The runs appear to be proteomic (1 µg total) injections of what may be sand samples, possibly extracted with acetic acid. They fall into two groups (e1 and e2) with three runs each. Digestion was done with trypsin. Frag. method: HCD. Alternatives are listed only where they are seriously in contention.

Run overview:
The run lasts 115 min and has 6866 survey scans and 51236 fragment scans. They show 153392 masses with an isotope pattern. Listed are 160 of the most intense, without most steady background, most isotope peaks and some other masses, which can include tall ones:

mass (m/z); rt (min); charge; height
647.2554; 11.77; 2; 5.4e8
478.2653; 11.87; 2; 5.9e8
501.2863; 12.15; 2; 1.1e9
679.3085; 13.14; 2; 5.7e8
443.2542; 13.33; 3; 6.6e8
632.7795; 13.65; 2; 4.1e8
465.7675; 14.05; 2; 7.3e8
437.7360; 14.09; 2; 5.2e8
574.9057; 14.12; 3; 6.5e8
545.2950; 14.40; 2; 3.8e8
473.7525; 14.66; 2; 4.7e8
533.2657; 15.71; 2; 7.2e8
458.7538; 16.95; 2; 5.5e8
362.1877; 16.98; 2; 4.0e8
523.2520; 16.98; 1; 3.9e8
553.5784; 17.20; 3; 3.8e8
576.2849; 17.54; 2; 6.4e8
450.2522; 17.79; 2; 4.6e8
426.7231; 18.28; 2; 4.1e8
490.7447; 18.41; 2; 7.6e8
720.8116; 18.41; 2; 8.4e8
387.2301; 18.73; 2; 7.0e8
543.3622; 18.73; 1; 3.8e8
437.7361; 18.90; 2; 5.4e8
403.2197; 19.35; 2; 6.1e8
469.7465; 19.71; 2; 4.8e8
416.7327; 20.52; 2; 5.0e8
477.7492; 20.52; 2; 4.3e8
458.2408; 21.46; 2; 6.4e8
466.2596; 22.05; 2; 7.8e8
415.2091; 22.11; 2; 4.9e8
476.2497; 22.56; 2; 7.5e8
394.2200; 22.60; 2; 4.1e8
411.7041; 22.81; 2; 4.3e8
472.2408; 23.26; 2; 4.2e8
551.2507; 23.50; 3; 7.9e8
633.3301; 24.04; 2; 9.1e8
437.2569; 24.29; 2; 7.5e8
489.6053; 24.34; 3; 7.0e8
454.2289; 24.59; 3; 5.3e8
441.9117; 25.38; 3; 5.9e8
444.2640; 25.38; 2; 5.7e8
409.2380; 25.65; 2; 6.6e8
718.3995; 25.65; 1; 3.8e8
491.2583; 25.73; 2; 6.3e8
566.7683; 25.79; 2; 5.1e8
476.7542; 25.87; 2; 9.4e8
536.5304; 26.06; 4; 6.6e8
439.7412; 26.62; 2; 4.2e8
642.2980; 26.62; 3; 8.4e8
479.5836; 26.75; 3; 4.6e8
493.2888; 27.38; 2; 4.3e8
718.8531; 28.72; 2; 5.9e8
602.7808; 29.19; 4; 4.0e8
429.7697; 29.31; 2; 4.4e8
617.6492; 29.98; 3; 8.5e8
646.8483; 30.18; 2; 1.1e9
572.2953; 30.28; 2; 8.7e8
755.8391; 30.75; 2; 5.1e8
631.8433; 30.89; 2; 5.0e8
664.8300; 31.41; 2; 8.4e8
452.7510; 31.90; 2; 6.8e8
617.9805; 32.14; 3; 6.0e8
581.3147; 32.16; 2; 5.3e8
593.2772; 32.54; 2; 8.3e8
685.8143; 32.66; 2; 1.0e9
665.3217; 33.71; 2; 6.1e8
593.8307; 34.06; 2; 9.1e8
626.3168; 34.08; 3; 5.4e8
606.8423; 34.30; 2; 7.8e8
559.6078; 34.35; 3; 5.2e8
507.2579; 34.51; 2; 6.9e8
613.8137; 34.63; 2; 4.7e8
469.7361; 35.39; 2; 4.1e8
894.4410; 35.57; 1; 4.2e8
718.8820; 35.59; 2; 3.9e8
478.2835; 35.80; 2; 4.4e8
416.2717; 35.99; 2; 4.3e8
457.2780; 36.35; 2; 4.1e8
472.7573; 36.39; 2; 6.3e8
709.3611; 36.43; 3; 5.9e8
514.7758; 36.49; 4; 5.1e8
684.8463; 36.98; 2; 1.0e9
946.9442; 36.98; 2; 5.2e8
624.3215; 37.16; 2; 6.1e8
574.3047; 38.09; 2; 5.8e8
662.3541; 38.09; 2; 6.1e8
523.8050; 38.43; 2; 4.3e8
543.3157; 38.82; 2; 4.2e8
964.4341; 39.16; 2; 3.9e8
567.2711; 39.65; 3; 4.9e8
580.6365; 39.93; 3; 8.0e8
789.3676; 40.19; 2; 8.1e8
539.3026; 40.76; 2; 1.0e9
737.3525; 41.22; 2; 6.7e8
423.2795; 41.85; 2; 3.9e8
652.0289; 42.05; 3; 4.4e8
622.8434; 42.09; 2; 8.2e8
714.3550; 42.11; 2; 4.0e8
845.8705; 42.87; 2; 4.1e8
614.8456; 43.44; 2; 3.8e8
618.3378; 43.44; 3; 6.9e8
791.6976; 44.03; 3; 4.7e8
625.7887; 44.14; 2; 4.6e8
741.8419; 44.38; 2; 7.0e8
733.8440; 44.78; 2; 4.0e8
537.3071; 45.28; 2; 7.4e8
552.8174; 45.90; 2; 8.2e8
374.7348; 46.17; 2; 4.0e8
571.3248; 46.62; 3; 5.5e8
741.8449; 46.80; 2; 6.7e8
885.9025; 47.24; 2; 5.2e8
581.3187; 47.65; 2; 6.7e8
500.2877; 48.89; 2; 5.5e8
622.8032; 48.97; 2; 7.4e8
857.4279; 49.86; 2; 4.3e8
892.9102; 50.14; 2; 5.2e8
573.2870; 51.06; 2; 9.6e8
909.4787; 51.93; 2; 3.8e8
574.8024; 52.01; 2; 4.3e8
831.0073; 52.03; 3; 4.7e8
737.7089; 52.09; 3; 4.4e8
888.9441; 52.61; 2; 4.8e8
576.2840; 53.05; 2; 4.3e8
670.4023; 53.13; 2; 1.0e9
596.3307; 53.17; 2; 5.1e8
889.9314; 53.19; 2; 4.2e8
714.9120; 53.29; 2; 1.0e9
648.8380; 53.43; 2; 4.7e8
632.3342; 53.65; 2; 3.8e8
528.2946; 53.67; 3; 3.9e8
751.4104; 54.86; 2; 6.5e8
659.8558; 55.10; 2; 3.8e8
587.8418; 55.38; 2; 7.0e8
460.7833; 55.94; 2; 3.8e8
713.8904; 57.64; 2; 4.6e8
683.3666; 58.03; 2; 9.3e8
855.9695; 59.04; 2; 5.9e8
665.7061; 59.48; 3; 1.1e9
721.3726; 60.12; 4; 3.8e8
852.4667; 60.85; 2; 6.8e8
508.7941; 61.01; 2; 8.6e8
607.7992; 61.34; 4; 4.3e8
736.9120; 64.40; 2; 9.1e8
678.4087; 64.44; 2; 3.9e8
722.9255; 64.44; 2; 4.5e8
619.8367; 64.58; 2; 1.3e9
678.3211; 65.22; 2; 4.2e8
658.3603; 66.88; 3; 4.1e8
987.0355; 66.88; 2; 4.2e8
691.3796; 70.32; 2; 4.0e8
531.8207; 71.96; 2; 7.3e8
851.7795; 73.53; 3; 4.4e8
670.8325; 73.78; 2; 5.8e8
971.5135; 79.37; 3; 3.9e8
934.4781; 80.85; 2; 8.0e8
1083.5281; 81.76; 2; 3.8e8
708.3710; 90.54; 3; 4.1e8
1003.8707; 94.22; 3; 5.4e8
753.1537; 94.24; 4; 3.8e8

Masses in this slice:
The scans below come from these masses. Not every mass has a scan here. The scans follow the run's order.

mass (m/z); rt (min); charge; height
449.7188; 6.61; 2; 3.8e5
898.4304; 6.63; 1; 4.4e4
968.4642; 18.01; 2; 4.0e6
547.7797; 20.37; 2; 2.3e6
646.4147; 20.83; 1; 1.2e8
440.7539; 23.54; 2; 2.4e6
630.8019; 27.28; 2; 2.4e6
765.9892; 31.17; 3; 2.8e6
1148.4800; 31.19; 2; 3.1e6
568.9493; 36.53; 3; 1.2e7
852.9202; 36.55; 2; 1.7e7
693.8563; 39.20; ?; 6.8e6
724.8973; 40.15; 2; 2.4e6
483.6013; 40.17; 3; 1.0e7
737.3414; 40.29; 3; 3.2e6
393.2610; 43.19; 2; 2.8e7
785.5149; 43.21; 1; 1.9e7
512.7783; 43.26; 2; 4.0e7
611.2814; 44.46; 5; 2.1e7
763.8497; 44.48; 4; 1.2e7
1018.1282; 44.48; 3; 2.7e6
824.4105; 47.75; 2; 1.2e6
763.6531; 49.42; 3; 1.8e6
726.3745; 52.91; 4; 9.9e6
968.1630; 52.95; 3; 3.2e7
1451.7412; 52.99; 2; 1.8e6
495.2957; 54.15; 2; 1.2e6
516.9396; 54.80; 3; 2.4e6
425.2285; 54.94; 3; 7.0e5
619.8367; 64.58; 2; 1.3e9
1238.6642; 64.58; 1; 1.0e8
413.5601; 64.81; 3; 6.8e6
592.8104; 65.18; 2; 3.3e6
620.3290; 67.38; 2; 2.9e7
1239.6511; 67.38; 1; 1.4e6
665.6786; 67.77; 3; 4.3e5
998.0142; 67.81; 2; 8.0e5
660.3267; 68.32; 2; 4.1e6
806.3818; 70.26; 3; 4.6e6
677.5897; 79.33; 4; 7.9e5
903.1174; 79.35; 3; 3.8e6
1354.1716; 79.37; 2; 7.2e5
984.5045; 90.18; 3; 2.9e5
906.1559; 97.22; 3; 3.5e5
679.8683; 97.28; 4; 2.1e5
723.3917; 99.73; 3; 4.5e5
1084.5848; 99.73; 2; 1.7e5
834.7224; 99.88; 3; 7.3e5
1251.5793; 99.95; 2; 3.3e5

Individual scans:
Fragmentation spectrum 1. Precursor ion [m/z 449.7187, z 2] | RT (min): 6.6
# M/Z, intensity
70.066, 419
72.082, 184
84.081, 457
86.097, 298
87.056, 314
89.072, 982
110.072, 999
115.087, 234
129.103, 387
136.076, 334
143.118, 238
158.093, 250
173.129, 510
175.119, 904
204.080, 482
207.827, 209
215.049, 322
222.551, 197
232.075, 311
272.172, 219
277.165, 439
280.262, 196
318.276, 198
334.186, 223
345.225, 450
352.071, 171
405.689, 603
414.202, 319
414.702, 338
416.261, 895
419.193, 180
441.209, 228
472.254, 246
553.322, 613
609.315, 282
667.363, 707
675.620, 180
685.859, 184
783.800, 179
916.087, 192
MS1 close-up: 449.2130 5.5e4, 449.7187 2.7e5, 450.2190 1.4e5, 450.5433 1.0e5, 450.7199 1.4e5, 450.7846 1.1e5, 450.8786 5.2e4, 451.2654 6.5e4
Shortlist: {"AC[Carbamidomethyl]NHAGIR": "secure"}
Fragment annotation: immonium L/I (86.097), immonium N (87.056), immonium H (110.072), y1-NH3 (158.093), y1 (175.119), a2 (204.080), b2 (232.075), y5^2 (277.165), y6^2 (334.186), y3 (345.225), y7-NH3^2 (405.689), y7^2 (414.202), y7^2 M+1 (414.702), y4 (416.261), parent-NH3^2 (441.209), y5 (553.322), y6 (667.363)

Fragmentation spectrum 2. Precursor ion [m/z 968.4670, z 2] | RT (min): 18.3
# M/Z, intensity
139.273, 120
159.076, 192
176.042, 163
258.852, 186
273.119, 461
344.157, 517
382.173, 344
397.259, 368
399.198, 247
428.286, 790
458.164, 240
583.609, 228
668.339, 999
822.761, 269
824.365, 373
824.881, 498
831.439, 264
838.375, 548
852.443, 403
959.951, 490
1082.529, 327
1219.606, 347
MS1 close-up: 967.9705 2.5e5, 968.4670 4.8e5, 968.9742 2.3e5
Shortlist: {"TGNAMIQHNHFASEHIK at M+1": "probable"}
Fragment annotation: b2 (159.076), b3 (273.119), b4 (344.157), y3 (397.259), b5-NH3 (458.164), y7 (831.439), b15^2 (838.375), y9 (1082.529), y10 (1219.606)

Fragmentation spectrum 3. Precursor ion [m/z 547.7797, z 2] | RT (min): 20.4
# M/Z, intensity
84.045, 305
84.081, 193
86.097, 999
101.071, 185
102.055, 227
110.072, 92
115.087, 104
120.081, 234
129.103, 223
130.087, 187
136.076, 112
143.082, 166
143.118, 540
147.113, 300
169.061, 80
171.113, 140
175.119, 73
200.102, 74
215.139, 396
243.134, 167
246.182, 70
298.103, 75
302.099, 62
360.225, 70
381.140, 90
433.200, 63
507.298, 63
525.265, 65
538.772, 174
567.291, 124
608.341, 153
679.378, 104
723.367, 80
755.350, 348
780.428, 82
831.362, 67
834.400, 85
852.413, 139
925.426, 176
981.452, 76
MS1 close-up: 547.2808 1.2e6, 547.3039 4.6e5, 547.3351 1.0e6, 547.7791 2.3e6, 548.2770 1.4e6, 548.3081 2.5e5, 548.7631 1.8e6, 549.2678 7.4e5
Shortlist: {"QGETATFNVK": "secure"}
Fragment annotation: immonium E-H2O (84.045), immonium K-NH3 (84.081), a1 (101.071), immonium E (102.055), immonium F (120.081), y1-H2O (129.103), y1-NH3 (130.087), y1 (147.113), b2-NH3 (169.061), y2 (246.182), b3-NH3 (298.103), y3 (360.225), y4 (507.298), parent-H2O^2 (538.772), y5 (608.341), y6 (679.378), y7 (780.428), b8-H2O (831.362)

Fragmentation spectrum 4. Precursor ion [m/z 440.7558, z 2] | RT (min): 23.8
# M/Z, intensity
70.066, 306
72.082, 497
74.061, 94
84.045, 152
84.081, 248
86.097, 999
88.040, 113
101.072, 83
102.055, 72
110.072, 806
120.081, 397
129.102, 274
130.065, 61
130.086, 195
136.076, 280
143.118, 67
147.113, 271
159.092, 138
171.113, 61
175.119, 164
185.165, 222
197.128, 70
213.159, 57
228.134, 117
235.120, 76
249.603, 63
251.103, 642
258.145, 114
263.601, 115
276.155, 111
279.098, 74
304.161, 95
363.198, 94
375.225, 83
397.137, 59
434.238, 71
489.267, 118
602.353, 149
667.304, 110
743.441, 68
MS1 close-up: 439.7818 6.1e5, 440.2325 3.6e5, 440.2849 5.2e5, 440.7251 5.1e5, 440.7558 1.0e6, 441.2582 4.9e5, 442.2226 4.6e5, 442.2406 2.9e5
Shortlist: {"HPVLTWK": "secure"}
Fragment annotation: immonium P (70.066), immonium V (72.082), immonium T (74.061), immonium K-NH3 (84.081), immonium L/I (86.097), immonium H (110.072), y1-H2O (129.102), y1-NH3 (130.086), y1 (147.113), immonium W (159.092), internal VL-CO (185.165), internal PV (197.128), internal VL (213.159), b2 (235.120), y3 (434.238), y6 (743.441)

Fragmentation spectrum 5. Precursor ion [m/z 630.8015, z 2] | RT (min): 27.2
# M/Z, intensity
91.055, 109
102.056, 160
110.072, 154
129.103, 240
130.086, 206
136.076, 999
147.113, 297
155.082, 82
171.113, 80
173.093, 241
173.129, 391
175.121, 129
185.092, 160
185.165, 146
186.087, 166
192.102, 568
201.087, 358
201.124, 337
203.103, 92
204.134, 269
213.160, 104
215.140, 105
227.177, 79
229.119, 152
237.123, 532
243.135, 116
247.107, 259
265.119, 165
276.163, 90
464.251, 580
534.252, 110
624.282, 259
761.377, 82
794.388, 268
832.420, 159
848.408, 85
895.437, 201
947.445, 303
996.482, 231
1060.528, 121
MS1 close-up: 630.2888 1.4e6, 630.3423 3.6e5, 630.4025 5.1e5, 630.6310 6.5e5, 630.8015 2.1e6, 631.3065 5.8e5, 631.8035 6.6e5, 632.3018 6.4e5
Shortlist: {"YTTTGLC[Carbamidomethyl]PYGK": "secure"}
Fragment annotation: y1-H2O (129.103), y1-NH3 (130.086), immonium Y (136.076), y1 (147.113), internal GL (171.113), internal TT-H2O (185.092), internal TT (203.103), y2 (204.134), a2 (237.123), b2-H2O (247.107), b2 (265.119), y4 (464.251), y5 (624.282), y7 (794.388), y8 (895.437), y9 (996.482)

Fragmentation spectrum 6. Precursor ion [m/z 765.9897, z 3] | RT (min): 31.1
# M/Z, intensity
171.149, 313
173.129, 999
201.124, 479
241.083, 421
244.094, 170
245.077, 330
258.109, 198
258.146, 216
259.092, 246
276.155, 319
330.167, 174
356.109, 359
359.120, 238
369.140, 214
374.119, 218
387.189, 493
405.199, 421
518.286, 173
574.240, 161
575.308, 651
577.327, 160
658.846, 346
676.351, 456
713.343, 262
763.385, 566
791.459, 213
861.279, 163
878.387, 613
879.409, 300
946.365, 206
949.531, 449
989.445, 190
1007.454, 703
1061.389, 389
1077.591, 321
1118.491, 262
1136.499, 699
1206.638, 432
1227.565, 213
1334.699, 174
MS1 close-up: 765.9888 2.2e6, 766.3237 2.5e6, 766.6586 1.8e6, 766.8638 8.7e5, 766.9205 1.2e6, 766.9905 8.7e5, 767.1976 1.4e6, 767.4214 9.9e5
Shortlist: {"TVEEDENEDVEEDSTGIEEK": "secure"}
Fragment annotation: a2 (173.129), b2 (201.124), internal EE-H2O (241.083), internal EN (244.094), internal ED (245.077), y2-H2O (258.146), internal EE (259.092), y2 (276.155), b3 (330.167), internal EED-H2O (356.109), internal DEN (359.120), internal EED (374.119), y3-H2O (387.189), y3 (405.199), y4 (518.286), b5 (574.240), y5 (575.308), y6 (676.351), y7 (763.385), b8 (946.365), y9-H2O (989.445), y9 (1007.454), b9 (1061.389), y10-H2O (1118.491), y10 (1136.499)
Likely also present: VVQEQASTLTLTSR, 2+, precursor 766.92. Ions: y7 (791.459), y9 (949.531), y10 (1077.591), y11 (1206.638), y12 (1334.699)

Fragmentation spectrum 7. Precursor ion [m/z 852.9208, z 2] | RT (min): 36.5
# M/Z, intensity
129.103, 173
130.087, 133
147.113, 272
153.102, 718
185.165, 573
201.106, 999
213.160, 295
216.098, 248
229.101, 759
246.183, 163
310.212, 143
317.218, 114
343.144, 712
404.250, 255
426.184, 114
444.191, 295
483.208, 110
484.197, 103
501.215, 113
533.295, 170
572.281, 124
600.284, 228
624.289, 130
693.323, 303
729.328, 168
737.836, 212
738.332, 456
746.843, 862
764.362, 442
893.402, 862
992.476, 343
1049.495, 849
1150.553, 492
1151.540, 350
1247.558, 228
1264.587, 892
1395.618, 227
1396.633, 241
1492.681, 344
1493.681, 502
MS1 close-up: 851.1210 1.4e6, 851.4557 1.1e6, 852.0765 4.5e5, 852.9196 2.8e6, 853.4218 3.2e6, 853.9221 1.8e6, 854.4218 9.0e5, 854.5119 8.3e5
Shortlist: {"VLPMNTGVEAC[Carbamidomethyl]ESAVK": "secure"}
Fragment annotation: y1-H2O (129.103), y1-NH3 (130.087), y1 (147.113), a2 (185.165), internal PM-CO (201.106), b2 (213.160), internal NT (216.098), internal PM (229.101), y2 (246.183), b3 (310.212), y3 (317.218), internal PMN (343.144), y4 (404.250), internal PMNT (444.191), internal PMNTG (501.215), y5 (533.295), internal PMNTGV (600.284), y12-NH3^2 (624.289), y6 (693.323), y14-H2O^2 (737.836), y14-NH3^2 (738.332), y14^2 (746.843), y7 (764.362), y8 (893.402), y9 (992.476), y10 (1049.495), y11 (1150.553), y12-NH3 (1247.558), y12 (1264.587), y13 (1395.618), y13 M+1 (1396.633), y14 (1492.681), y14 M+1 (1493.681)

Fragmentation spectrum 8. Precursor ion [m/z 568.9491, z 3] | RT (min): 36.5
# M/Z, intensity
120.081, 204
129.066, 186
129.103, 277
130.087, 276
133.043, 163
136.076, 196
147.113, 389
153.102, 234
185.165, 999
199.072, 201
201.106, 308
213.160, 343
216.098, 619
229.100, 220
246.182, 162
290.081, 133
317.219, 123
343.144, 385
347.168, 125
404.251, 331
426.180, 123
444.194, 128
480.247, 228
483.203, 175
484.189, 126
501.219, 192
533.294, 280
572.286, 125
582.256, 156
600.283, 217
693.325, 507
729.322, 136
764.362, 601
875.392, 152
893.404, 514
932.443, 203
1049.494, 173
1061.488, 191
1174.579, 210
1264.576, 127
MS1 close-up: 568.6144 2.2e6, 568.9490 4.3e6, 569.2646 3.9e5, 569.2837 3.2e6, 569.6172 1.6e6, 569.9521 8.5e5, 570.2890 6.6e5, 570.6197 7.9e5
Same neutral mass as scan 7, in a different charge state and at about the same time. Recurring here: scan 7's y3, y4, y5, y6, y7, y8, y10 and y12.
Shortlist: {"VLPMNTGVEAC[Carbamidomethyl]ESAVK": "secure"}
Fragment annotation: y1-H2O (129.103), y1-NH3 (130.087), immonium C(cam) (133.043), y1 (147.113), a2 (185.165), internal PM-CO (201.106), b2 (213.160), internal NT (216.098), internal PM (229.100), y2 (246.182), internal C[Carbamidomethyl]E (290.081), y3 (317.219), internal PMN (343.144), y6^2 (347.168), y4 (404.251), internal PMNT (444.194), y5 (533.294), internal PMNTGV (600.283), y6 (693.325), y7 (764.362), y8-H2O (875.392), y8 (893.404), y10 (1049.494), y12 (1264.576)

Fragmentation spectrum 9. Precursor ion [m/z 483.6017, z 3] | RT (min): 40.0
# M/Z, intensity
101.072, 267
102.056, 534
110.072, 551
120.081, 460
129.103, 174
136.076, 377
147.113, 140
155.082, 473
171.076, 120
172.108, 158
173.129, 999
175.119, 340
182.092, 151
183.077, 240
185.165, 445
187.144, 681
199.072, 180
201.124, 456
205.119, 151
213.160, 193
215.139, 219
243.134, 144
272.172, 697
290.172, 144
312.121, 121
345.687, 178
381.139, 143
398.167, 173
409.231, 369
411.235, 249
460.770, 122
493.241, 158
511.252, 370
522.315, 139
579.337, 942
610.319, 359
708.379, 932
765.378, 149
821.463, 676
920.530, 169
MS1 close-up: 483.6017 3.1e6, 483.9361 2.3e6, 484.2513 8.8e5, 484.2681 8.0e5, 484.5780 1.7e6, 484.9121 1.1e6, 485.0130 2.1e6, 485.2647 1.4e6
Shortlist: {"QAESLVLEGLHPR": "secure"}
Fragment annotation: a1 (101.072), immonium E (102.056), immonium H (110.072), a2 (172.108), internal SL-CO (173.129), y1 (175.119), b2-H2O (182.092), b2-NH3 (183.077), internal LV-CO (185.165), internal SL (201.124), y3^2 (205.119), internal LV (213.160), internal LE-CO (215.139), internal LE (243.134), y2 (272.172), y5^2 (290.172), b3-NH3 (312.121), y6-H2O^2 (345.687), b4-H2O (398.167), y3 (409.231), y7^2 (411.235), y8^2 (460.770), b5-H2O (511.252), y4 (522.315), y5 (579.337), b6-H2O (610.319), y6 (708.379), y7 (821.463), y8 (920.530)

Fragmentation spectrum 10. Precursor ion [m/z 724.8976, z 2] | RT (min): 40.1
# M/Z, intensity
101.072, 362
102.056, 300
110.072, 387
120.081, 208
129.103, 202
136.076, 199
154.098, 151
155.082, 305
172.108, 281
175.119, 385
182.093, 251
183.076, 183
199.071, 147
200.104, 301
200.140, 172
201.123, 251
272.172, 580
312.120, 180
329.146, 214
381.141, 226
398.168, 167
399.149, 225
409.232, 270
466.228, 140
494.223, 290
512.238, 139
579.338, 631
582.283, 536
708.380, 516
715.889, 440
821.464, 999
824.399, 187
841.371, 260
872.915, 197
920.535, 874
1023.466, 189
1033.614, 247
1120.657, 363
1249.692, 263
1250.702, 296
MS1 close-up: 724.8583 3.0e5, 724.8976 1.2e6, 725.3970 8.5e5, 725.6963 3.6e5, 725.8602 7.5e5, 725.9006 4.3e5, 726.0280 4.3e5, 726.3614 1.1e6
Same neutral mass as scan 9, in a different charge state and at about the same time. The peaks in common include scan 9's y1, y2, y3, y5, y6, y7 and y8.
Shortlist: {"QAESLVLEGLHPR": "secure"}
Fragment annotation: a1 (101.072), immonium E (102.056), immonium H (110.072), a2 (172.108), y1 (175.119), b2-H2O (182.093), b2-NH3 (183.076), b2 (200.104), internal SL (201.123), y2 (272.172), b3-NH3 (312.120), b3 (329.146), b4-H2O (398.168), b4-NH3 (399.149), y3 (409.232), b5-NH3 (512.238), y5 (579.338), y6 (708.380), parent-H2O^2 (715.889), y7 (821.464), y8 (920.535), y9 (1033.614), y10 (1120.657), y11 (1249.692), y11 M+1 (1250.702)

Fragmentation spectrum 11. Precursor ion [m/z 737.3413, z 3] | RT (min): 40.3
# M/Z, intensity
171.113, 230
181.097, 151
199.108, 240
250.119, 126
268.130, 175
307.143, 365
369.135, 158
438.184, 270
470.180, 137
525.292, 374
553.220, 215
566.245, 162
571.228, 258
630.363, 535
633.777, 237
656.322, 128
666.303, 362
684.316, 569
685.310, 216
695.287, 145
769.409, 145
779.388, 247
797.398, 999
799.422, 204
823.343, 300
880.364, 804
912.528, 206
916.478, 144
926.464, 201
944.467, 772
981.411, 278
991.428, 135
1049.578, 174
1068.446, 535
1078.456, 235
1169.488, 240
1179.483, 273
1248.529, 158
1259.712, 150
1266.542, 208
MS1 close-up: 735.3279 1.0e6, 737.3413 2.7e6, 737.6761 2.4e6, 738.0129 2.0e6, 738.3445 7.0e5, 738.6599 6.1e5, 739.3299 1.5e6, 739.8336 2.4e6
Shortlist: {"C[Carbamidomethyl]AHTTLLFPTSTGGAEQMC[Carbamidomethyl]K": "secure"}
Fragment annotation: internal PT-CO (171.113), internal PT-H2O (181.097), internal PT (199.108), y2 (307.143), b3 (369.135), y3 (438.184), b4 (470.180), b5-H2O (553.220), y4 (566.245), b5 (571.228), y12^2 (633.777), a6 (656.322), b6-H2O (666.303), b6 (684.316), y5 (695.287), b7-H2O (779.388), b7 (797.398), y7 (823.343), y8 (880.364), a8 (916.478), b8-H2O (926.464), b8 (944.467), y9 (981.411), y10 (1068.446), y11 (1169.488), y12-H2O (1248.529), y12 (1266.542)

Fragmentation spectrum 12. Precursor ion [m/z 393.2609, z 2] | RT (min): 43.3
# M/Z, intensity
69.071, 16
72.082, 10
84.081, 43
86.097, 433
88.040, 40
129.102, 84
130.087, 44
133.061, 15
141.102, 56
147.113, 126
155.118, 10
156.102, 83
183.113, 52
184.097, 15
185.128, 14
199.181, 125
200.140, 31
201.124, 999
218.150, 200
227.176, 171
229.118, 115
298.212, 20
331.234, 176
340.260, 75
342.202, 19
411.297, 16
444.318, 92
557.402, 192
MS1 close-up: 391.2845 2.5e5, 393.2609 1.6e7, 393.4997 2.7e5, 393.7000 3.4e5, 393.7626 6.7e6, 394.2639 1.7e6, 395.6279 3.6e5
Shortlist: {"DILILAK": "secure"}
Fragment annotation: immonium K-NH3 (84.081), immonium L/I (86.097), a1 (88.040), y1-H2O (129.102), y1-NH3 (130.087), y1 (147.113), internal LA (185.128), internal IL-CO (199.181), y2-H2O (200.140), a2 (201.124), y2 (218.150), internal IL (227.176), b2 (229.118), internal ILA (298.212), y3 (331.234), internal ILI (340.260), b3 (342.202), internal LILA (411.297), y4 (444.318), y5 (557.402)

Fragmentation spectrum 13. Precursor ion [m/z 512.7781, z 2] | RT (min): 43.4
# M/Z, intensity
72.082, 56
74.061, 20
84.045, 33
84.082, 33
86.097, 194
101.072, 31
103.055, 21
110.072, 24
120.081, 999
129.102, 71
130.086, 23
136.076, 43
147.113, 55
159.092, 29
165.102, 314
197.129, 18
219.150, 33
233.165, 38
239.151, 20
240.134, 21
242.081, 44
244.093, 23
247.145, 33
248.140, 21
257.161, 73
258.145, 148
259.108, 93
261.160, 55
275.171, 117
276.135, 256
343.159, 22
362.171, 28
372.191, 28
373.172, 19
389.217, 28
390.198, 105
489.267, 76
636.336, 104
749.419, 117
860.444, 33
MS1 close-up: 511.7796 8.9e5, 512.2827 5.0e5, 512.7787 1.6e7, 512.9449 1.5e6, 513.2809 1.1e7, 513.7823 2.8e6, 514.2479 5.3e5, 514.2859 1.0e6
Shortlist: {"FQIFVDQK": "secure"}
Fragment annotation: immonium V (72.082), immonium Q-NH3 (84.045), immonium K-NH3 (84.082), immonium L/I (86.097), immonium Q (101.072), immonium F (120.081), y1-H2O (129.102), y1-NH3 (130.086), y1 (147.113), internal FV-CO (219.150), internal IF-CO (233.165), internal DQ (244.093), internal FV (247.145), a2 (248.140), y2-H2O (257.161), y2-NH3 (258.145), b2-NH3 (259.108), internal IF (261.160), y2 (275.171), b2 (276.135), internal VDQ (343.159), internal FVD (362.171), b3-NH3 (372.191), y3-NH3 (373.172), b3 (389.217), y3 (390.198), y4 (489.267), y5 (636.336), y6 (749.419)

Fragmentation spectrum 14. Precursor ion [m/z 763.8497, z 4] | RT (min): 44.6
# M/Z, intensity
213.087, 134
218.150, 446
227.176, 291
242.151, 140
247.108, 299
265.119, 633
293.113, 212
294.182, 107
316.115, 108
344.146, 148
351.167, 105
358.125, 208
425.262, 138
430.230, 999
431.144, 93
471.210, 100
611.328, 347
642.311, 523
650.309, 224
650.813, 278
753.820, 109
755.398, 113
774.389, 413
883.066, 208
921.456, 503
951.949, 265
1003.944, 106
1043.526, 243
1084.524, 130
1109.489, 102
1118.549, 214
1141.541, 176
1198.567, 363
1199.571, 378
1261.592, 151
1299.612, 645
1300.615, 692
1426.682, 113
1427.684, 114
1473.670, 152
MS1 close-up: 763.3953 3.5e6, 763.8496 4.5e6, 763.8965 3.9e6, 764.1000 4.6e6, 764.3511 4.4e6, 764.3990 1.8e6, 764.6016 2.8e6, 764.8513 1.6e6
Shortlist: {"EYIDDAEDAKPEDWEKPEHIPDPDAK": "probable"}
Fragment annotation: y2 (218.150), a2 (265.119), b2 (293.113), internal DAE (316.115), internal IDD (344.146), y4 (430.230), internal DDAE (431.144), y6 (642.311), y7 (755.398), y23^3 (883.066), y16^2 (951.949), y10 (1118.549)

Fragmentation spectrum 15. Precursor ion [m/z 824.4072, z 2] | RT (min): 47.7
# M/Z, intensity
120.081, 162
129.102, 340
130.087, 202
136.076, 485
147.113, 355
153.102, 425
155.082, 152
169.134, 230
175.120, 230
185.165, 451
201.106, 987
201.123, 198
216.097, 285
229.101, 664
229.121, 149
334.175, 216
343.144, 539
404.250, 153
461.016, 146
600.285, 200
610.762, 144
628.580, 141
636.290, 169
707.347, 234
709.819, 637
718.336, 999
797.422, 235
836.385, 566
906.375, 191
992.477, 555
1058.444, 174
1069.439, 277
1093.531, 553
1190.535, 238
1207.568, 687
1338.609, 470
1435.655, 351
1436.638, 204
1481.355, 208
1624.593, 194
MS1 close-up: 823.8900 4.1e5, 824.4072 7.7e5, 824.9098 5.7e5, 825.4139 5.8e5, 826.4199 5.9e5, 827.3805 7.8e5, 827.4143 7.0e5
Relative to scan 8, this peptide measures about 57.03 Da lighter. The peaks in common include scan 8's y1 and y4. Shifted by that mass: scan 8's y7 to 707.347, y8 to 836.385, y10 to 992.477, y12 to 1207.568.
Shortlist: {"VLPMNTGVEACESAVK": "secure"}
Fragment annotation: y1-H2O (129.102), y1-NH3 (130.087), y1 (147.113), a2 (185.165), internal PM-CO (201.106), internal VE-CO (201.123), internal NT (216.097), internal PM (229.101), internal VE (229.121), internal PMN (343.144), y4 (404.250), internal PMNTGV (600.285), y7 (707.347), y14-NH3^2 (709.819), y14^2 (718.336), y8 (836.385), y10 (992.477), y11 (1093.531), y12-NH3 (1190.535), y12 (1207.568), y13 (1338.609), y14 (1435.655)

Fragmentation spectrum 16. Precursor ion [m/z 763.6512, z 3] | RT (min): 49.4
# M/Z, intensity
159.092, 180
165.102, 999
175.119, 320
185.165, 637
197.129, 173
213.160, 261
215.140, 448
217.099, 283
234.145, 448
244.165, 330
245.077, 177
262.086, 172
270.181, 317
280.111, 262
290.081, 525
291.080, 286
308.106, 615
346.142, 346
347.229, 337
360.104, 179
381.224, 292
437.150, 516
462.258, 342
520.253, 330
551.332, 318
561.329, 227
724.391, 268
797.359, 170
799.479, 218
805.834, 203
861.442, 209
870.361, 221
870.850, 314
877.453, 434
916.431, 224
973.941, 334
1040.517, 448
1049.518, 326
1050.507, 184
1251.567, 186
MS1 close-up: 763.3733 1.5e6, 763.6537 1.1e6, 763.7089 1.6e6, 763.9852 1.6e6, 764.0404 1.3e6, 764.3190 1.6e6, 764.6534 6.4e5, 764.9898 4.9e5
Shortlist: {"FC[Carbamidomethyl]EIEDDESDGMHYVDLSK": "secure"}
Fragment annotation: y2 (234.145), a2 (280.111), b2 (308.106), y3 (347.229), internal EDD (360.104), b3 (437.150), y4 (462.258), y5 (561.329), y6 (724.391), y14^2 (805.834), y7 (861.442), y15^2 (870.361), y9 (1049.518), y11 (1251.567)
Likely also present: VIGIQEYDC[Carbamidomethyl]AVYNPDGIHPK, 3+, precursor 763.38. Ions: b2 (213.160), y2 (244.165), b3 (270.181), y3 (381.224), y5 (551.332), y8 (877.453), y9 (1040.517)

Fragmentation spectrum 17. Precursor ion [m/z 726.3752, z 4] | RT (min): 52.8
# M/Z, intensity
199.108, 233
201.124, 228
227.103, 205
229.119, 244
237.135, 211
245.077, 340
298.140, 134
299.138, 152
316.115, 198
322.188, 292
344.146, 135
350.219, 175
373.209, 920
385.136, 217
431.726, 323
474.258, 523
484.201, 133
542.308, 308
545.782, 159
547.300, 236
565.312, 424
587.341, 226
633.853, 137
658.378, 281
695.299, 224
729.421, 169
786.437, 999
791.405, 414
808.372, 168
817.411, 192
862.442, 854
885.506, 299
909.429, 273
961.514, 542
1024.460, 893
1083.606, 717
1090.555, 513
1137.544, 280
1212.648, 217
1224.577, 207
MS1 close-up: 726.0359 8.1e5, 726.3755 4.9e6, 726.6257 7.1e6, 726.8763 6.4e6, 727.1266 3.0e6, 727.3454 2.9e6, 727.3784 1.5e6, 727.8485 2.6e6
Shortlist: {"VHLNTPEAVEVDEASVEPTVGAAITPEK": "secure"}
Fragment annotation: internal TP (199.108), internal TV (201.124), internal PE (227.103), y4-NH3^2 (229.119), b2 (237.135), internal DE (245.077), internal PEA (298.140), internal DEA (316.115), internal EVD (344.146), b3 (350.219), y3 (373.209), b8^2 (431.726), y4 (474.258), y11^2 (542.308), b10^2 (545.782), b5-H2O (547.300), b5 (565.312), y5 (587.341), y6 (658.378), y7 (729.421), y8 (786.437), b7 (791.405), b8 (862.442), y9 (885.506), b9 (961.514), y11 (1083.606), b10 (1090.555), y12 (1212.648)

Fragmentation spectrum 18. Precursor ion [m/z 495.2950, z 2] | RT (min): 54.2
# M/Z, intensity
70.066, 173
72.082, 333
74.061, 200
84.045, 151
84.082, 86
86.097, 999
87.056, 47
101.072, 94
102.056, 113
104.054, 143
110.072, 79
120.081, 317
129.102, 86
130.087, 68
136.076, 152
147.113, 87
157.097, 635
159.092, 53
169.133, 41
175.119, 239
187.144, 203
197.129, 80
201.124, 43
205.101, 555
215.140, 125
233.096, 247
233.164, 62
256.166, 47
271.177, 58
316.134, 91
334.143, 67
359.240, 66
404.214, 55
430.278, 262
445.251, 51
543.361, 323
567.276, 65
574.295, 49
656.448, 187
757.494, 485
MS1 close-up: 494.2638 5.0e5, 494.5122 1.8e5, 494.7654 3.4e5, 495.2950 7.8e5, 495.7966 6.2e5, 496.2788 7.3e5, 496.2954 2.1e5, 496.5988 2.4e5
Shortlist: {"TMTLLAALR": "secure"}
Fragment annotation: a1 (74.061), immonium L/I (86.097), immonium M (104.054), y1 (175.119), internal TL-CO (187.144), internal TL-H2O (197.129), a2 (205.101), internal TL (215.140), b2 (233.096), internal LAA (256.166), y2-NH3 (271.177), b3-H2O (316.134), b3 (334.143), y3 (359.240), y4 (430.278), y5 (543.361), y6 (656.448), y7 (757.494)

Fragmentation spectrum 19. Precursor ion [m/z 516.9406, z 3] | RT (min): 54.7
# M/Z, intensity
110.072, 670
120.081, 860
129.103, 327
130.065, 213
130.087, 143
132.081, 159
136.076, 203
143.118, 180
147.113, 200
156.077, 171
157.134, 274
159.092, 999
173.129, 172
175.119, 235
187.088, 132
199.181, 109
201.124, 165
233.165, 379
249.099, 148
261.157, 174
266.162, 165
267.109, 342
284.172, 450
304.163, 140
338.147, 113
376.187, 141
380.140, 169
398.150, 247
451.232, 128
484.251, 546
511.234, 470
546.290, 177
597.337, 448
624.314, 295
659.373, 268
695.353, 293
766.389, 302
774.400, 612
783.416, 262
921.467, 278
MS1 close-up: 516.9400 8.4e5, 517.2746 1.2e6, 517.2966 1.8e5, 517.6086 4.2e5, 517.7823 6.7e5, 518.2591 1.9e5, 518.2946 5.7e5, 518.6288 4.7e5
Shortlist: {"HEMLLAAWLAEHK": "secure"}
Fragment annotation: immonium H (110.072), y1-H2O (129.103), y1-NH3 (130.087), y1 (147.113), immonium W (159.092), b2-H2O (249.099), y2-H2O (266.162), b2 (267.109), y2 (284.172), internal AEH (338.147), b3-H2O (380.140), b3 (398.150), internal LAEH (451.232), y4 (484.251), b4 (511.234), y5 (597.337), b5 (624.314), b6 (695.353), b7 (766.389), y6 (783.416)

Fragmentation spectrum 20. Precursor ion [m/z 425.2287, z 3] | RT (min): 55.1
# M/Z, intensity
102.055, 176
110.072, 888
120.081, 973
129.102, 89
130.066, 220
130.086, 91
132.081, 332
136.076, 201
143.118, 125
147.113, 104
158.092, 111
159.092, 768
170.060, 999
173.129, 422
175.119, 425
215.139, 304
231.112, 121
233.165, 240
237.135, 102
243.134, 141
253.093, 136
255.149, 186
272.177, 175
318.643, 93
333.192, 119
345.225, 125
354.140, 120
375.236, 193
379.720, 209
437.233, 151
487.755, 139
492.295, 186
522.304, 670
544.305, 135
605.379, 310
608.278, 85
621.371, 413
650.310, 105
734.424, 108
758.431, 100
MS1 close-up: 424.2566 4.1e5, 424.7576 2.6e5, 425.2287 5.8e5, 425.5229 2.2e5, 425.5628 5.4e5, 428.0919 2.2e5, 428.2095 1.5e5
Shortlist: {"WLTDHVFSIR": "secure"}
Fragment annotation: immonium H (110.072), immonium F (120.081), y1-NH3 (158.092), immonium W (159.092), y1 (175.119), internal LT (215.139), internal HV (237.135), internal DH (253.093), a2 (272.177), internal TDH (354.140), y3 (375.236), y6^2 (379.720), y7^2 (437.233), y8^2 (487.755), y4 (522.304), y9^2 (544.305), y5 (621.371), y6 (758.431)

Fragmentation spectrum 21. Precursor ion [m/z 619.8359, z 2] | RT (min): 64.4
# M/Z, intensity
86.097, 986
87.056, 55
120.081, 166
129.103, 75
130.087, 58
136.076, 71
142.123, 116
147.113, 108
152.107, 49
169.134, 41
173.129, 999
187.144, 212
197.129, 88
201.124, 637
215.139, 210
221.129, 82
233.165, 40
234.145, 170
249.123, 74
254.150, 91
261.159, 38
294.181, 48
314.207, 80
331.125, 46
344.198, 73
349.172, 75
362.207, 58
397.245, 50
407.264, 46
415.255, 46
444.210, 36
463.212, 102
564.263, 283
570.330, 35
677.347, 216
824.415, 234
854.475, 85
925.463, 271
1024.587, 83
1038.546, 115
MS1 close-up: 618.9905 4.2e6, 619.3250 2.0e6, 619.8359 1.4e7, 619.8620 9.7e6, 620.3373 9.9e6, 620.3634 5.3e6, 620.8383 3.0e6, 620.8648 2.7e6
Shortlist: {"SLLTFLTNDSK": "secure"}
Fragment annotation: immonium L/I (86.097), immonium N (87.056), immonium F (120.081), y1-H2O (129.103), y1-NH3 (130.087), y1 (147.113), a2 (173.129), b2 (201.124), internal TF-CO (221.129), internal FL-CO (233.165), y2 (234.145), internal TF (249.123), internal FL (261.159), b3 (314.207), internal TND (331.125), internal LTF-H2O (344.198), y3 (349.172), internal LTF (362.207), b4-H2O (397.245), b4 (415.255), internal LTND (444.210), y4 (463.212), y5 (564.263), y6 (677.347), y7 (824.415), y8 (925.463), y9 (1038.546)
Likely also present: LTGLGNLYLFK, 2+, precursor 619.86. Ions: b2 (215.139), y2 (294.181), y3 (407.264), y4 (570.330), y7 (854.475), y9 (1024.587)

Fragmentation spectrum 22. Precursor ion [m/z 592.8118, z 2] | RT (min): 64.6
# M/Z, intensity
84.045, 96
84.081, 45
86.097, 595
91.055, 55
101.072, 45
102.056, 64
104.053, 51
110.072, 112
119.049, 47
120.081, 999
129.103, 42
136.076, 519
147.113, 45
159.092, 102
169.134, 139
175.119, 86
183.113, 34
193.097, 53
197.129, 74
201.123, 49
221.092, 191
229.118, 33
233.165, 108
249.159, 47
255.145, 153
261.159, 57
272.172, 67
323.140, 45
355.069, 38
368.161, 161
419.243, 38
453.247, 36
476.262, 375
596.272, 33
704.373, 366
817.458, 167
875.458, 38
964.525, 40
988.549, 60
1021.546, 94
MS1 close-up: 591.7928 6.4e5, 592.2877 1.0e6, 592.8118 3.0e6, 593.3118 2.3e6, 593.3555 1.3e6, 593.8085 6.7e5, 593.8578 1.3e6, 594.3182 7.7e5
Shortlist: {"YGFILDGFPR": "secure"}
Fragment annotation: immonium L/I (86.097), immonium F (120.081), immonium Y (136.076), y1 (175.119), a2 (193.097), internal LD-CO (201.123), b2 (221.092), internal LD (229.118), internal FI-CO (233.165), y2-NH3 (255.145), internal FI (261.159), y2 (272.172), b3 (368.161), y3 (419.243), y4 (476.262), y6 (704.373), y7 (817.458), y8 (964.525), y9 (1021.546)

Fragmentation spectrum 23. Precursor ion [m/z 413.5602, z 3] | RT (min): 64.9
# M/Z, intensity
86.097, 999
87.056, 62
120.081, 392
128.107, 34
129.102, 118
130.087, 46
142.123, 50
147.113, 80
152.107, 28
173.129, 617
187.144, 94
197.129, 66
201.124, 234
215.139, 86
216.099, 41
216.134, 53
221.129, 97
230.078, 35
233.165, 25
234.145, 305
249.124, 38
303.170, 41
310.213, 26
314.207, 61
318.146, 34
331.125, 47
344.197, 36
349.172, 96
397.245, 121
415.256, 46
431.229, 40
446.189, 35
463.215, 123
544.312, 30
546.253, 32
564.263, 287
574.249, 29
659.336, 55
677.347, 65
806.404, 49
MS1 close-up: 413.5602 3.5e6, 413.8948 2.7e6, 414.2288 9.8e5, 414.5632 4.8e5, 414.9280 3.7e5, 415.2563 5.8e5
Same neutral mass as scan 21, at another charge. Recurring here: that scan's b3, b4, y1, y2, y3, y4, y5 and y6.
Shortlist: {"SLLTFLTNDSK": "secure"}
Fragment annotation: immonium L/I (86.097), immonium N (87.056), immonium F (120.081), y1-H2O (129.102), y1-NH3 (130.087), y1 (147.113), a2 (173.129), internal LT-CO (187.144), internal LT-H2O (197.129), b2 (201.124), internal LT (215.139), internal TN (216.099), y2-H2O (216.134), internal TF-CO (221.129), internal ND (230.078), y2 (234.145), internal TF (249.124), b3 (314.207), internal TND (331.125), y3 (349.172), b4-H2O (397.245), b4 (415.256), y4-NH3 (446.189), y4 (463.215), b5-H2O (544.312), y5-H2O (546.253), y5 (564.263), y6-H2O (659.336), y6 (677.347), y7-H2O (806.404)

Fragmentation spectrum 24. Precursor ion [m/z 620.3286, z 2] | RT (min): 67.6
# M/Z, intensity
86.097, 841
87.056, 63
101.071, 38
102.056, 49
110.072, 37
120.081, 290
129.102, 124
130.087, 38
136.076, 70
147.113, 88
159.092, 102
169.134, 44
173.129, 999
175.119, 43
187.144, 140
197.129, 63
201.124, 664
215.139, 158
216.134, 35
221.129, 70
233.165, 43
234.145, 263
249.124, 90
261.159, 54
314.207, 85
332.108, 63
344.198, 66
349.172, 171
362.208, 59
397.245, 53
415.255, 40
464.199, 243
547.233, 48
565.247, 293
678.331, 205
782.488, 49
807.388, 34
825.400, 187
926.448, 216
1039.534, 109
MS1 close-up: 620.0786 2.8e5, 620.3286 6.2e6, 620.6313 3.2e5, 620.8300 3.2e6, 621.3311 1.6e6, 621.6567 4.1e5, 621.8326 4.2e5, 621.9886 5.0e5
Compared with scan 23, this peptide measures about 0.98 Da heavier. The peaks in common include scan 23's b2, b3, b4, y1, y2 and y3. Shifted by that mass: scan 23's y4 to 464.199, y5 to 565.247, y6 to 678.331.
Shortlist: {"SLLTFLTN[Deamidated]DSK": "secure"}
Fragment annotation: immonium L/I (86.097), immonium F (120.081), y1-H2O (129.102), y1-NH3 (130.087), y1 (147.113), a2 (173.129), internal LT-CO (187.144), internal LT-H2O (197.129), b2 (201.124), internal LT (215.139), y2-H2O (216.134), internal TF-CO (221.129), internal FL-CO (233.165), y2 (234.145), internal TF (249.124), internal FL (261.159), b3 (314.207), internal TN[Deamidated]D (332.108), internal LTF-H2O (344.198), y3 (349.172), internal LTF (362.208), b4-H2O (397.245), b4 (415.255), y4 (464.199), y5-H2O (547.233), y5 (565.247), y6 (678.331), y7-H2O (807.388), y7 (825.400), y8 (926.448), y9 (1039.534)

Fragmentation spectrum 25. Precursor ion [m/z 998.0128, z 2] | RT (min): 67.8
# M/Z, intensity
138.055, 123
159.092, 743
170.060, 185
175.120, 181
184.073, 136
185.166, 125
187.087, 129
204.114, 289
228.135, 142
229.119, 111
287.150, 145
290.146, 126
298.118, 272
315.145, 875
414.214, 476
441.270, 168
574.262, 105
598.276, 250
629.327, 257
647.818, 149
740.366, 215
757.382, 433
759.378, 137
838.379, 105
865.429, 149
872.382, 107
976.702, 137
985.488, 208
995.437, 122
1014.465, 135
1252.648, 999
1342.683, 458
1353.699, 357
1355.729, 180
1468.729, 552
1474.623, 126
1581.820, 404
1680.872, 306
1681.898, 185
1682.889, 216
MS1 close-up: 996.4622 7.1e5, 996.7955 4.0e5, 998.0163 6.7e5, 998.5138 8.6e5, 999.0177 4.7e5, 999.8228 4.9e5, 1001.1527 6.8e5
Shortlist: {"WQVIDTPGILDQPLEDR": "secure"}
Fragment annotation: immonium W (159.092), y1 (175.120), internal QV (228.135), internal ID (229.119), a2 (287.150), y2 (290.146), b2-NH3 (298.118), b2 (315.145), b3 (414.214), y5 (629.327), y6-NH3 (740.366), y6 (757.382), y8 (985.488), y11 (1252.648), y12 (1353.699), y13 (1468.729), y14 (1581.820), y15 (1680.872)

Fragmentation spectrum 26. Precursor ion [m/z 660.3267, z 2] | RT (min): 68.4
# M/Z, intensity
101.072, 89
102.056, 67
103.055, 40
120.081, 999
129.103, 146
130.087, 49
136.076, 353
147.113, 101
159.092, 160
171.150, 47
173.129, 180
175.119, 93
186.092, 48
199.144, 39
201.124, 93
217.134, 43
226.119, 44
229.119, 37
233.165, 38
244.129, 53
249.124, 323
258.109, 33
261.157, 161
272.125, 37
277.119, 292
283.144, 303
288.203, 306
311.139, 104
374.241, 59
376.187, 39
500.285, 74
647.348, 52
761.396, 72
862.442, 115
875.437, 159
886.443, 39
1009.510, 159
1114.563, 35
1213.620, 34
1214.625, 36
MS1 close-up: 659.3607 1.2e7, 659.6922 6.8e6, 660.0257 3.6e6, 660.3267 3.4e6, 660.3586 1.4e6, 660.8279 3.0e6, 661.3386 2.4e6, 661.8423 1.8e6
Shortlist: {"YFFTNFPDLR": "secure"}
Fragment annotation: immonium F (120.081), immonium Y (136.076), y1 (175.119), internal DL-CO (201.124), internal DL (229.119), internal FT (249.124), a2 (283.144), y2 (288.203), b2 (311.139), y4 (500.285), y5 (647.348), y6 (761.396), y7 (862.442), y8 (1009.510)

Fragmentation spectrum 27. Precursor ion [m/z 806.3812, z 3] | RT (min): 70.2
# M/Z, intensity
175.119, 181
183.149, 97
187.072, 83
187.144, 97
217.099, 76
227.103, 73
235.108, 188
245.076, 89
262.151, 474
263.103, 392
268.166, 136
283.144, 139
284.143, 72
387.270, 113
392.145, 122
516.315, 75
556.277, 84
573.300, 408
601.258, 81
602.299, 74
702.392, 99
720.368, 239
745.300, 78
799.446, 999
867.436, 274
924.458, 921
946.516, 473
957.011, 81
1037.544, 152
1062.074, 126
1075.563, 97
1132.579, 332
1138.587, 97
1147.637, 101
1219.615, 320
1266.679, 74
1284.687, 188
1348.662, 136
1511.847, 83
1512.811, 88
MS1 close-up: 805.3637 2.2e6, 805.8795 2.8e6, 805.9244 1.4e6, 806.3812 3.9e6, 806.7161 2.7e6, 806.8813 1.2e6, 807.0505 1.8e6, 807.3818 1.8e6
Shortlist: {"ATIANMC[Carbamidomethyl]PEYGATIGFFPVDSR": "probable"}
Fragment annotation: y1 (175.119), y2 (262.151), b3-H2O (268.166), y5-NH3 (556.277), y5 (573.300), b6 (602.299), y6 (720.368), b7-NH3 (745.300), y7 (867.436), y8 (924.458), y9 (1037.544), y10 (1138.587)

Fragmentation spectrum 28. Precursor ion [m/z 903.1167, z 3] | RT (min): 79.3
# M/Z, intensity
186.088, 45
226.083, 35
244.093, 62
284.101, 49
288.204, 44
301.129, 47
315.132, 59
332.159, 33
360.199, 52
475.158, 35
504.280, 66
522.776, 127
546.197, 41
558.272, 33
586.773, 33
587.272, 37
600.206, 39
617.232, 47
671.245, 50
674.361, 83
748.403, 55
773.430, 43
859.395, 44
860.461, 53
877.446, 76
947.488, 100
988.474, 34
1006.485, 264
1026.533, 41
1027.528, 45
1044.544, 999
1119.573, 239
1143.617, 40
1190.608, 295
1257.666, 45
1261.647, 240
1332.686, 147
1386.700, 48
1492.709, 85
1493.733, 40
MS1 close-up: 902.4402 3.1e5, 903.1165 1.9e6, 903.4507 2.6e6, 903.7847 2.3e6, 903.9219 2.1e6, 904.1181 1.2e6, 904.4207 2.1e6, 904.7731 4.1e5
Shortlist: {"WNSAVDSVFTTIENVPSSVNTVANR": "secure"}
Fragment annotation: internal AN (186.088), internal EN-H2O (226.083), internal EN (244.093), b2-NH3 (284.101), b2 (301.129), y3 (360.199), y10^2 (522.776), b5 (558.272), y6 (674.361), y7 (773.430), b8 (859.395), y8 (860.461), y9 (947.488), y10-H2O (1026.533), y10-NH3 (1027.528), y10 (1044.544), y11 (1143.617), y12 (1257.666), y13 (1386.700)

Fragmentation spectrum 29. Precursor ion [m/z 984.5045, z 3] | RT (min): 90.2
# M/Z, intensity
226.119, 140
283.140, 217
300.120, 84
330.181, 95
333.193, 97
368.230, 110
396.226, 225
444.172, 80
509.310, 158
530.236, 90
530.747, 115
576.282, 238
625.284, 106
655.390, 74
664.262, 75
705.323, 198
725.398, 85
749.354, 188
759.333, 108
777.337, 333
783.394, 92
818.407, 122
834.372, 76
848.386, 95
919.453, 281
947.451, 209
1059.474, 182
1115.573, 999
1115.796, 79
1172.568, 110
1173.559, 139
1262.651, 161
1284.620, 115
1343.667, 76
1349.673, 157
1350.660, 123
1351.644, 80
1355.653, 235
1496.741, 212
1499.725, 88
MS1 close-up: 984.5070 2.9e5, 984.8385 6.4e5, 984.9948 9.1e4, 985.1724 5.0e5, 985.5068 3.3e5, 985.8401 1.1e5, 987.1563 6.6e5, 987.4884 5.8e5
Shortlist: {"AVPSDGSYGIPQGLIFSFPVTIEGGEWK": "probable"}
Fragment annotation: internal PQ (226.119), internal PQG (283.140), internal PSD (300.120), y2 (333.193), internal GIPQ (396.226), internal PSDGS (444.172), internal PQGLI (509.310), y5 (576.282), y6 (705.323), a8 (749.354), b8-H2O (759.333), b8 (777.337), y7 (818.407), b9 (834.372), y8 (919.453), b10 (947.451), y10 (1115.573), b12 (1172.568), y11 (1262.651), y12 (1349.673), y13 (1496.741)

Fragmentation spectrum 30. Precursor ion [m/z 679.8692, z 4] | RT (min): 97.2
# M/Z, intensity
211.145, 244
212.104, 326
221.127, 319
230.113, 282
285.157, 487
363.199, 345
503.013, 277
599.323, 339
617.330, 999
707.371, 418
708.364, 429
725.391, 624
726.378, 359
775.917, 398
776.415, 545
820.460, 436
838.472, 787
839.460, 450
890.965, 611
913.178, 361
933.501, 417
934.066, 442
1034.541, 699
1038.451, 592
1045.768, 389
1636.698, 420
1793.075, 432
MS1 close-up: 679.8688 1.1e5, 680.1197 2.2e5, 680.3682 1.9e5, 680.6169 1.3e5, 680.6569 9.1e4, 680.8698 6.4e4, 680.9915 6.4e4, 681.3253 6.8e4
Shortlist: {"QTVDPLALVQTFQQLTGMKPEMLK": "probable"}
Fragment annotation: internal PL (211.145), b2-H2O (212.104), b2 (230.113), y5-H2O (599.323), y5 (617.330), b7-H2O (707.371), b7-NH3 (708.364), b7 (725.391), y13^2 (775.917), y13^2 M+1 (776.415), b8-H2O (820.460), b8 (838.472), y8 (933.501), y9 (1034.541)

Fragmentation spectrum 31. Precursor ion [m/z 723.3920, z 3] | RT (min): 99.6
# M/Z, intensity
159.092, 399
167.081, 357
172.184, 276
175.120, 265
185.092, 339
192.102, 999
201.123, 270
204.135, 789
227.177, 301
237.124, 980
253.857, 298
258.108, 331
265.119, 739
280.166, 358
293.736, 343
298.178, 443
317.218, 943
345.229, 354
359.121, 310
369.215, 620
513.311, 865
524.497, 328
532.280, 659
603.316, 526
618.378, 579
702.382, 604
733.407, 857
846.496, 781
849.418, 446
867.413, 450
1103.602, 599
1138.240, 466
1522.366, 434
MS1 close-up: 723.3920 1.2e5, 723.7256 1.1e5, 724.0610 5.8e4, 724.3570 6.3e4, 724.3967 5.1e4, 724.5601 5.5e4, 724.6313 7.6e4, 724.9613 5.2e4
Shortlist: {"YTPSLAYAVVQELDSTILGK": "probable"}
Fragment annotation: internal PS-H2O (167.081), internal PS (185.092), internal SL (201.123), y2 (204.135), internal IL (227.177), a2 (237.124), internal QE (258.108), b2 (265.119), internal PSL-H2O (280.166), internal PSL (298.178), y3 (317.218), internal PSLA (369.215), internal PSLAY (532.280), internal PSLAYA (603.316), y6 (618.378), y7 (733.407), y8 (846.496), b8-H2O (849.418), b8 (867.413), y10 (1103.602)

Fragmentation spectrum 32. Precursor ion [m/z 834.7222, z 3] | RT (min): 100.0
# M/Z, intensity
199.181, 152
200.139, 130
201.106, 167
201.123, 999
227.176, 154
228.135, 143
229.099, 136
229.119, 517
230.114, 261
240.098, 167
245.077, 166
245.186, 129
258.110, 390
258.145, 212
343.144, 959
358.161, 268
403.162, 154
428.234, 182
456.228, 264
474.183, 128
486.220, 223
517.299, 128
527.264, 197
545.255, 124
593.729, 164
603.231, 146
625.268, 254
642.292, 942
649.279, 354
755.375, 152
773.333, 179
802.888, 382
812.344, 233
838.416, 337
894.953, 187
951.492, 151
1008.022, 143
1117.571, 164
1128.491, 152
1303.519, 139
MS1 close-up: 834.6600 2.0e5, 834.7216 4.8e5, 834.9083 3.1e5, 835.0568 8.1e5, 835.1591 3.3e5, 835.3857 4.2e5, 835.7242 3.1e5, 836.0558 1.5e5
Shortlist: {"DIEQYYSTQIDEMPMNIADII": "probable"}
Fragment annotation: a2 (201.123), y2-H2O (227.176), b2 (229.119), y2 (245.186), internal PMN (343.144), b3 (358.161), internal PMNI (456.228), b4 (486.220), internal PMNIA (527.264), internal PMNIAD (642.292), b5 (649.279), b6 (812.344), b9 (1128.491)
Likely also present: TQDEETGDGTTSVIILAGEVMAHAQTYLEQK, 4+, precursor 834.66. Ions: b2 (230.114), b4 (474.183), y4 (517.299), b5 (603.231), y9 (1117.571)

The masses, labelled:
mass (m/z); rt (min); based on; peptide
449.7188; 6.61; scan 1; AC[Carbamidomethyl]NHAGIR
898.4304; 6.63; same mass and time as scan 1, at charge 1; AC[Carbamidomethyl]NHAGIR
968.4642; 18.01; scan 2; TGNAMIQHNHFASEHIK at M+1
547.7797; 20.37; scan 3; QGETATFNVK
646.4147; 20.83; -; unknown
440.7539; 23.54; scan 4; HPVLTWK
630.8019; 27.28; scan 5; YTTTGLC[Carbamidomethyl]PYGK
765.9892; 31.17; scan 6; TVEEDENEDVEEDSTGIEEK
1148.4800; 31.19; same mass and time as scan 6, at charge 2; TVEEDENEDVEEDSTGIEEK
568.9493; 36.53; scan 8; VLPMNTGVEAC[Carbamidomethyl]ESAVK
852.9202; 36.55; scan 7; VLPMNTGVEAC[Carbamidomethyl]ESAVK
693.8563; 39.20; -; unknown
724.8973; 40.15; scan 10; QAESLVLEGLHPR
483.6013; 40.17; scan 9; QAESLVLEGLHPR
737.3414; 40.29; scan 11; C[Carbamidomethyl]AHTTLLFPTSTGGAEQMC[Carbamidomethyl]K
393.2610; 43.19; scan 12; DILILAK
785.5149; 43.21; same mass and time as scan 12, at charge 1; DILILAK
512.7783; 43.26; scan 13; FQIFVDQK
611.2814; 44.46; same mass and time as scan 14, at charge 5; EYIDDAEDAKPEDWEKPEHIPDPDAK
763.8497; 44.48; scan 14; EYIDDAEDAKPEDWEKPEHIPDPDAK
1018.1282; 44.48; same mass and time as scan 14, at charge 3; EYIDDAEDAKPEDWEKPEHIPDPDAK
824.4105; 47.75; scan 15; VLPMNTGVEACESAVK
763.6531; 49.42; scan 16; FC[Carbamidomethyl]EIEDDESDGMHYVDLSK
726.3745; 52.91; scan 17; VHLNTPEAVEVDEASVEPTVGAAITPEK
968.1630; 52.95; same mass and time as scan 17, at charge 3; VHLNTPEAVEVDEASVEPTVGAAITPEK
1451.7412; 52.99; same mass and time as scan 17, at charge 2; VHLNTPEAVEVDEASVEPTVGAAITPEK
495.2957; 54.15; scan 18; TMTLLAALR
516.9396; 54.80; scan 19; HEMLLAAWLAEHK
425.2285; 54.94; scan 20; WLTDHVFSIR
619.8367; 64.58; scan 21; SLLTFLTNDSK
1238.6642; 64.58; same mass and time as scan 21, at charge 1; SLLTFLTNDSK
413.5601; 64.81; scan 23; SLLTFLTNDSK
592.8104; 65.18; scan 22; YGFILDGFPR
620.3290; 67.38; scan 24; SLLTFLTN[Deamidated]DSK
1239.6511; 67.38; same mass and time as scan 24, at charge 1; SLLTFLTN[Deamidated]DSK
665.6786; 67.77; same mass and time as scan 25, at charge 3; WQVIDTPGILDQPLEDR
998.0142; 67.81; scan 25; WQVIDTPGILDQPLEDR
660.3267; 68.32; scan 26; YFFTNFPDLR
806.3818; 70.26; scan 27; ATIANMC[Carbamidomethyl]PEYGATIGFFPVDSR
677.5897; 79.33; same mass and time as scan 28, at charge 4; WNSAVDSVFTTIENVPSSVNTVANR
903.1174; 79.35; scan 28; WNSAVDSVFTTIENVPSSVNTVANR
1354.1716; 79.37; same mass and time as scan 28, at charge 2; WNSAVDSVFTTIENVPSSVNTVANR
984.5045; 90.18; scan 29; AVPSDGSYGIPQGLIFSFPVTIEGGEWK
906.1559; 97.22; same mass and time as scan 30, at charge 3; QTVDPLALVQTFQQLTGMKPEMLK
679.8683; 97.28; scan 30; QTVDPLALVQTFQQLTGMKPEMLK
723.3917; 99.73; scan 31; YTPSLAYAVVQELDSTILGK
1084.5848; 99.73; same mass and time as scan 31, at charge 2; YTPSLAYAVVQELDSTILGK
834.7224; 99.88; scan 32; DIEQYYSTQIDEMPMNIADII
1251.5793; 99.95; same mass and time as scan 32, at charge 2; DIEQYYSTQIDEMPMNIADII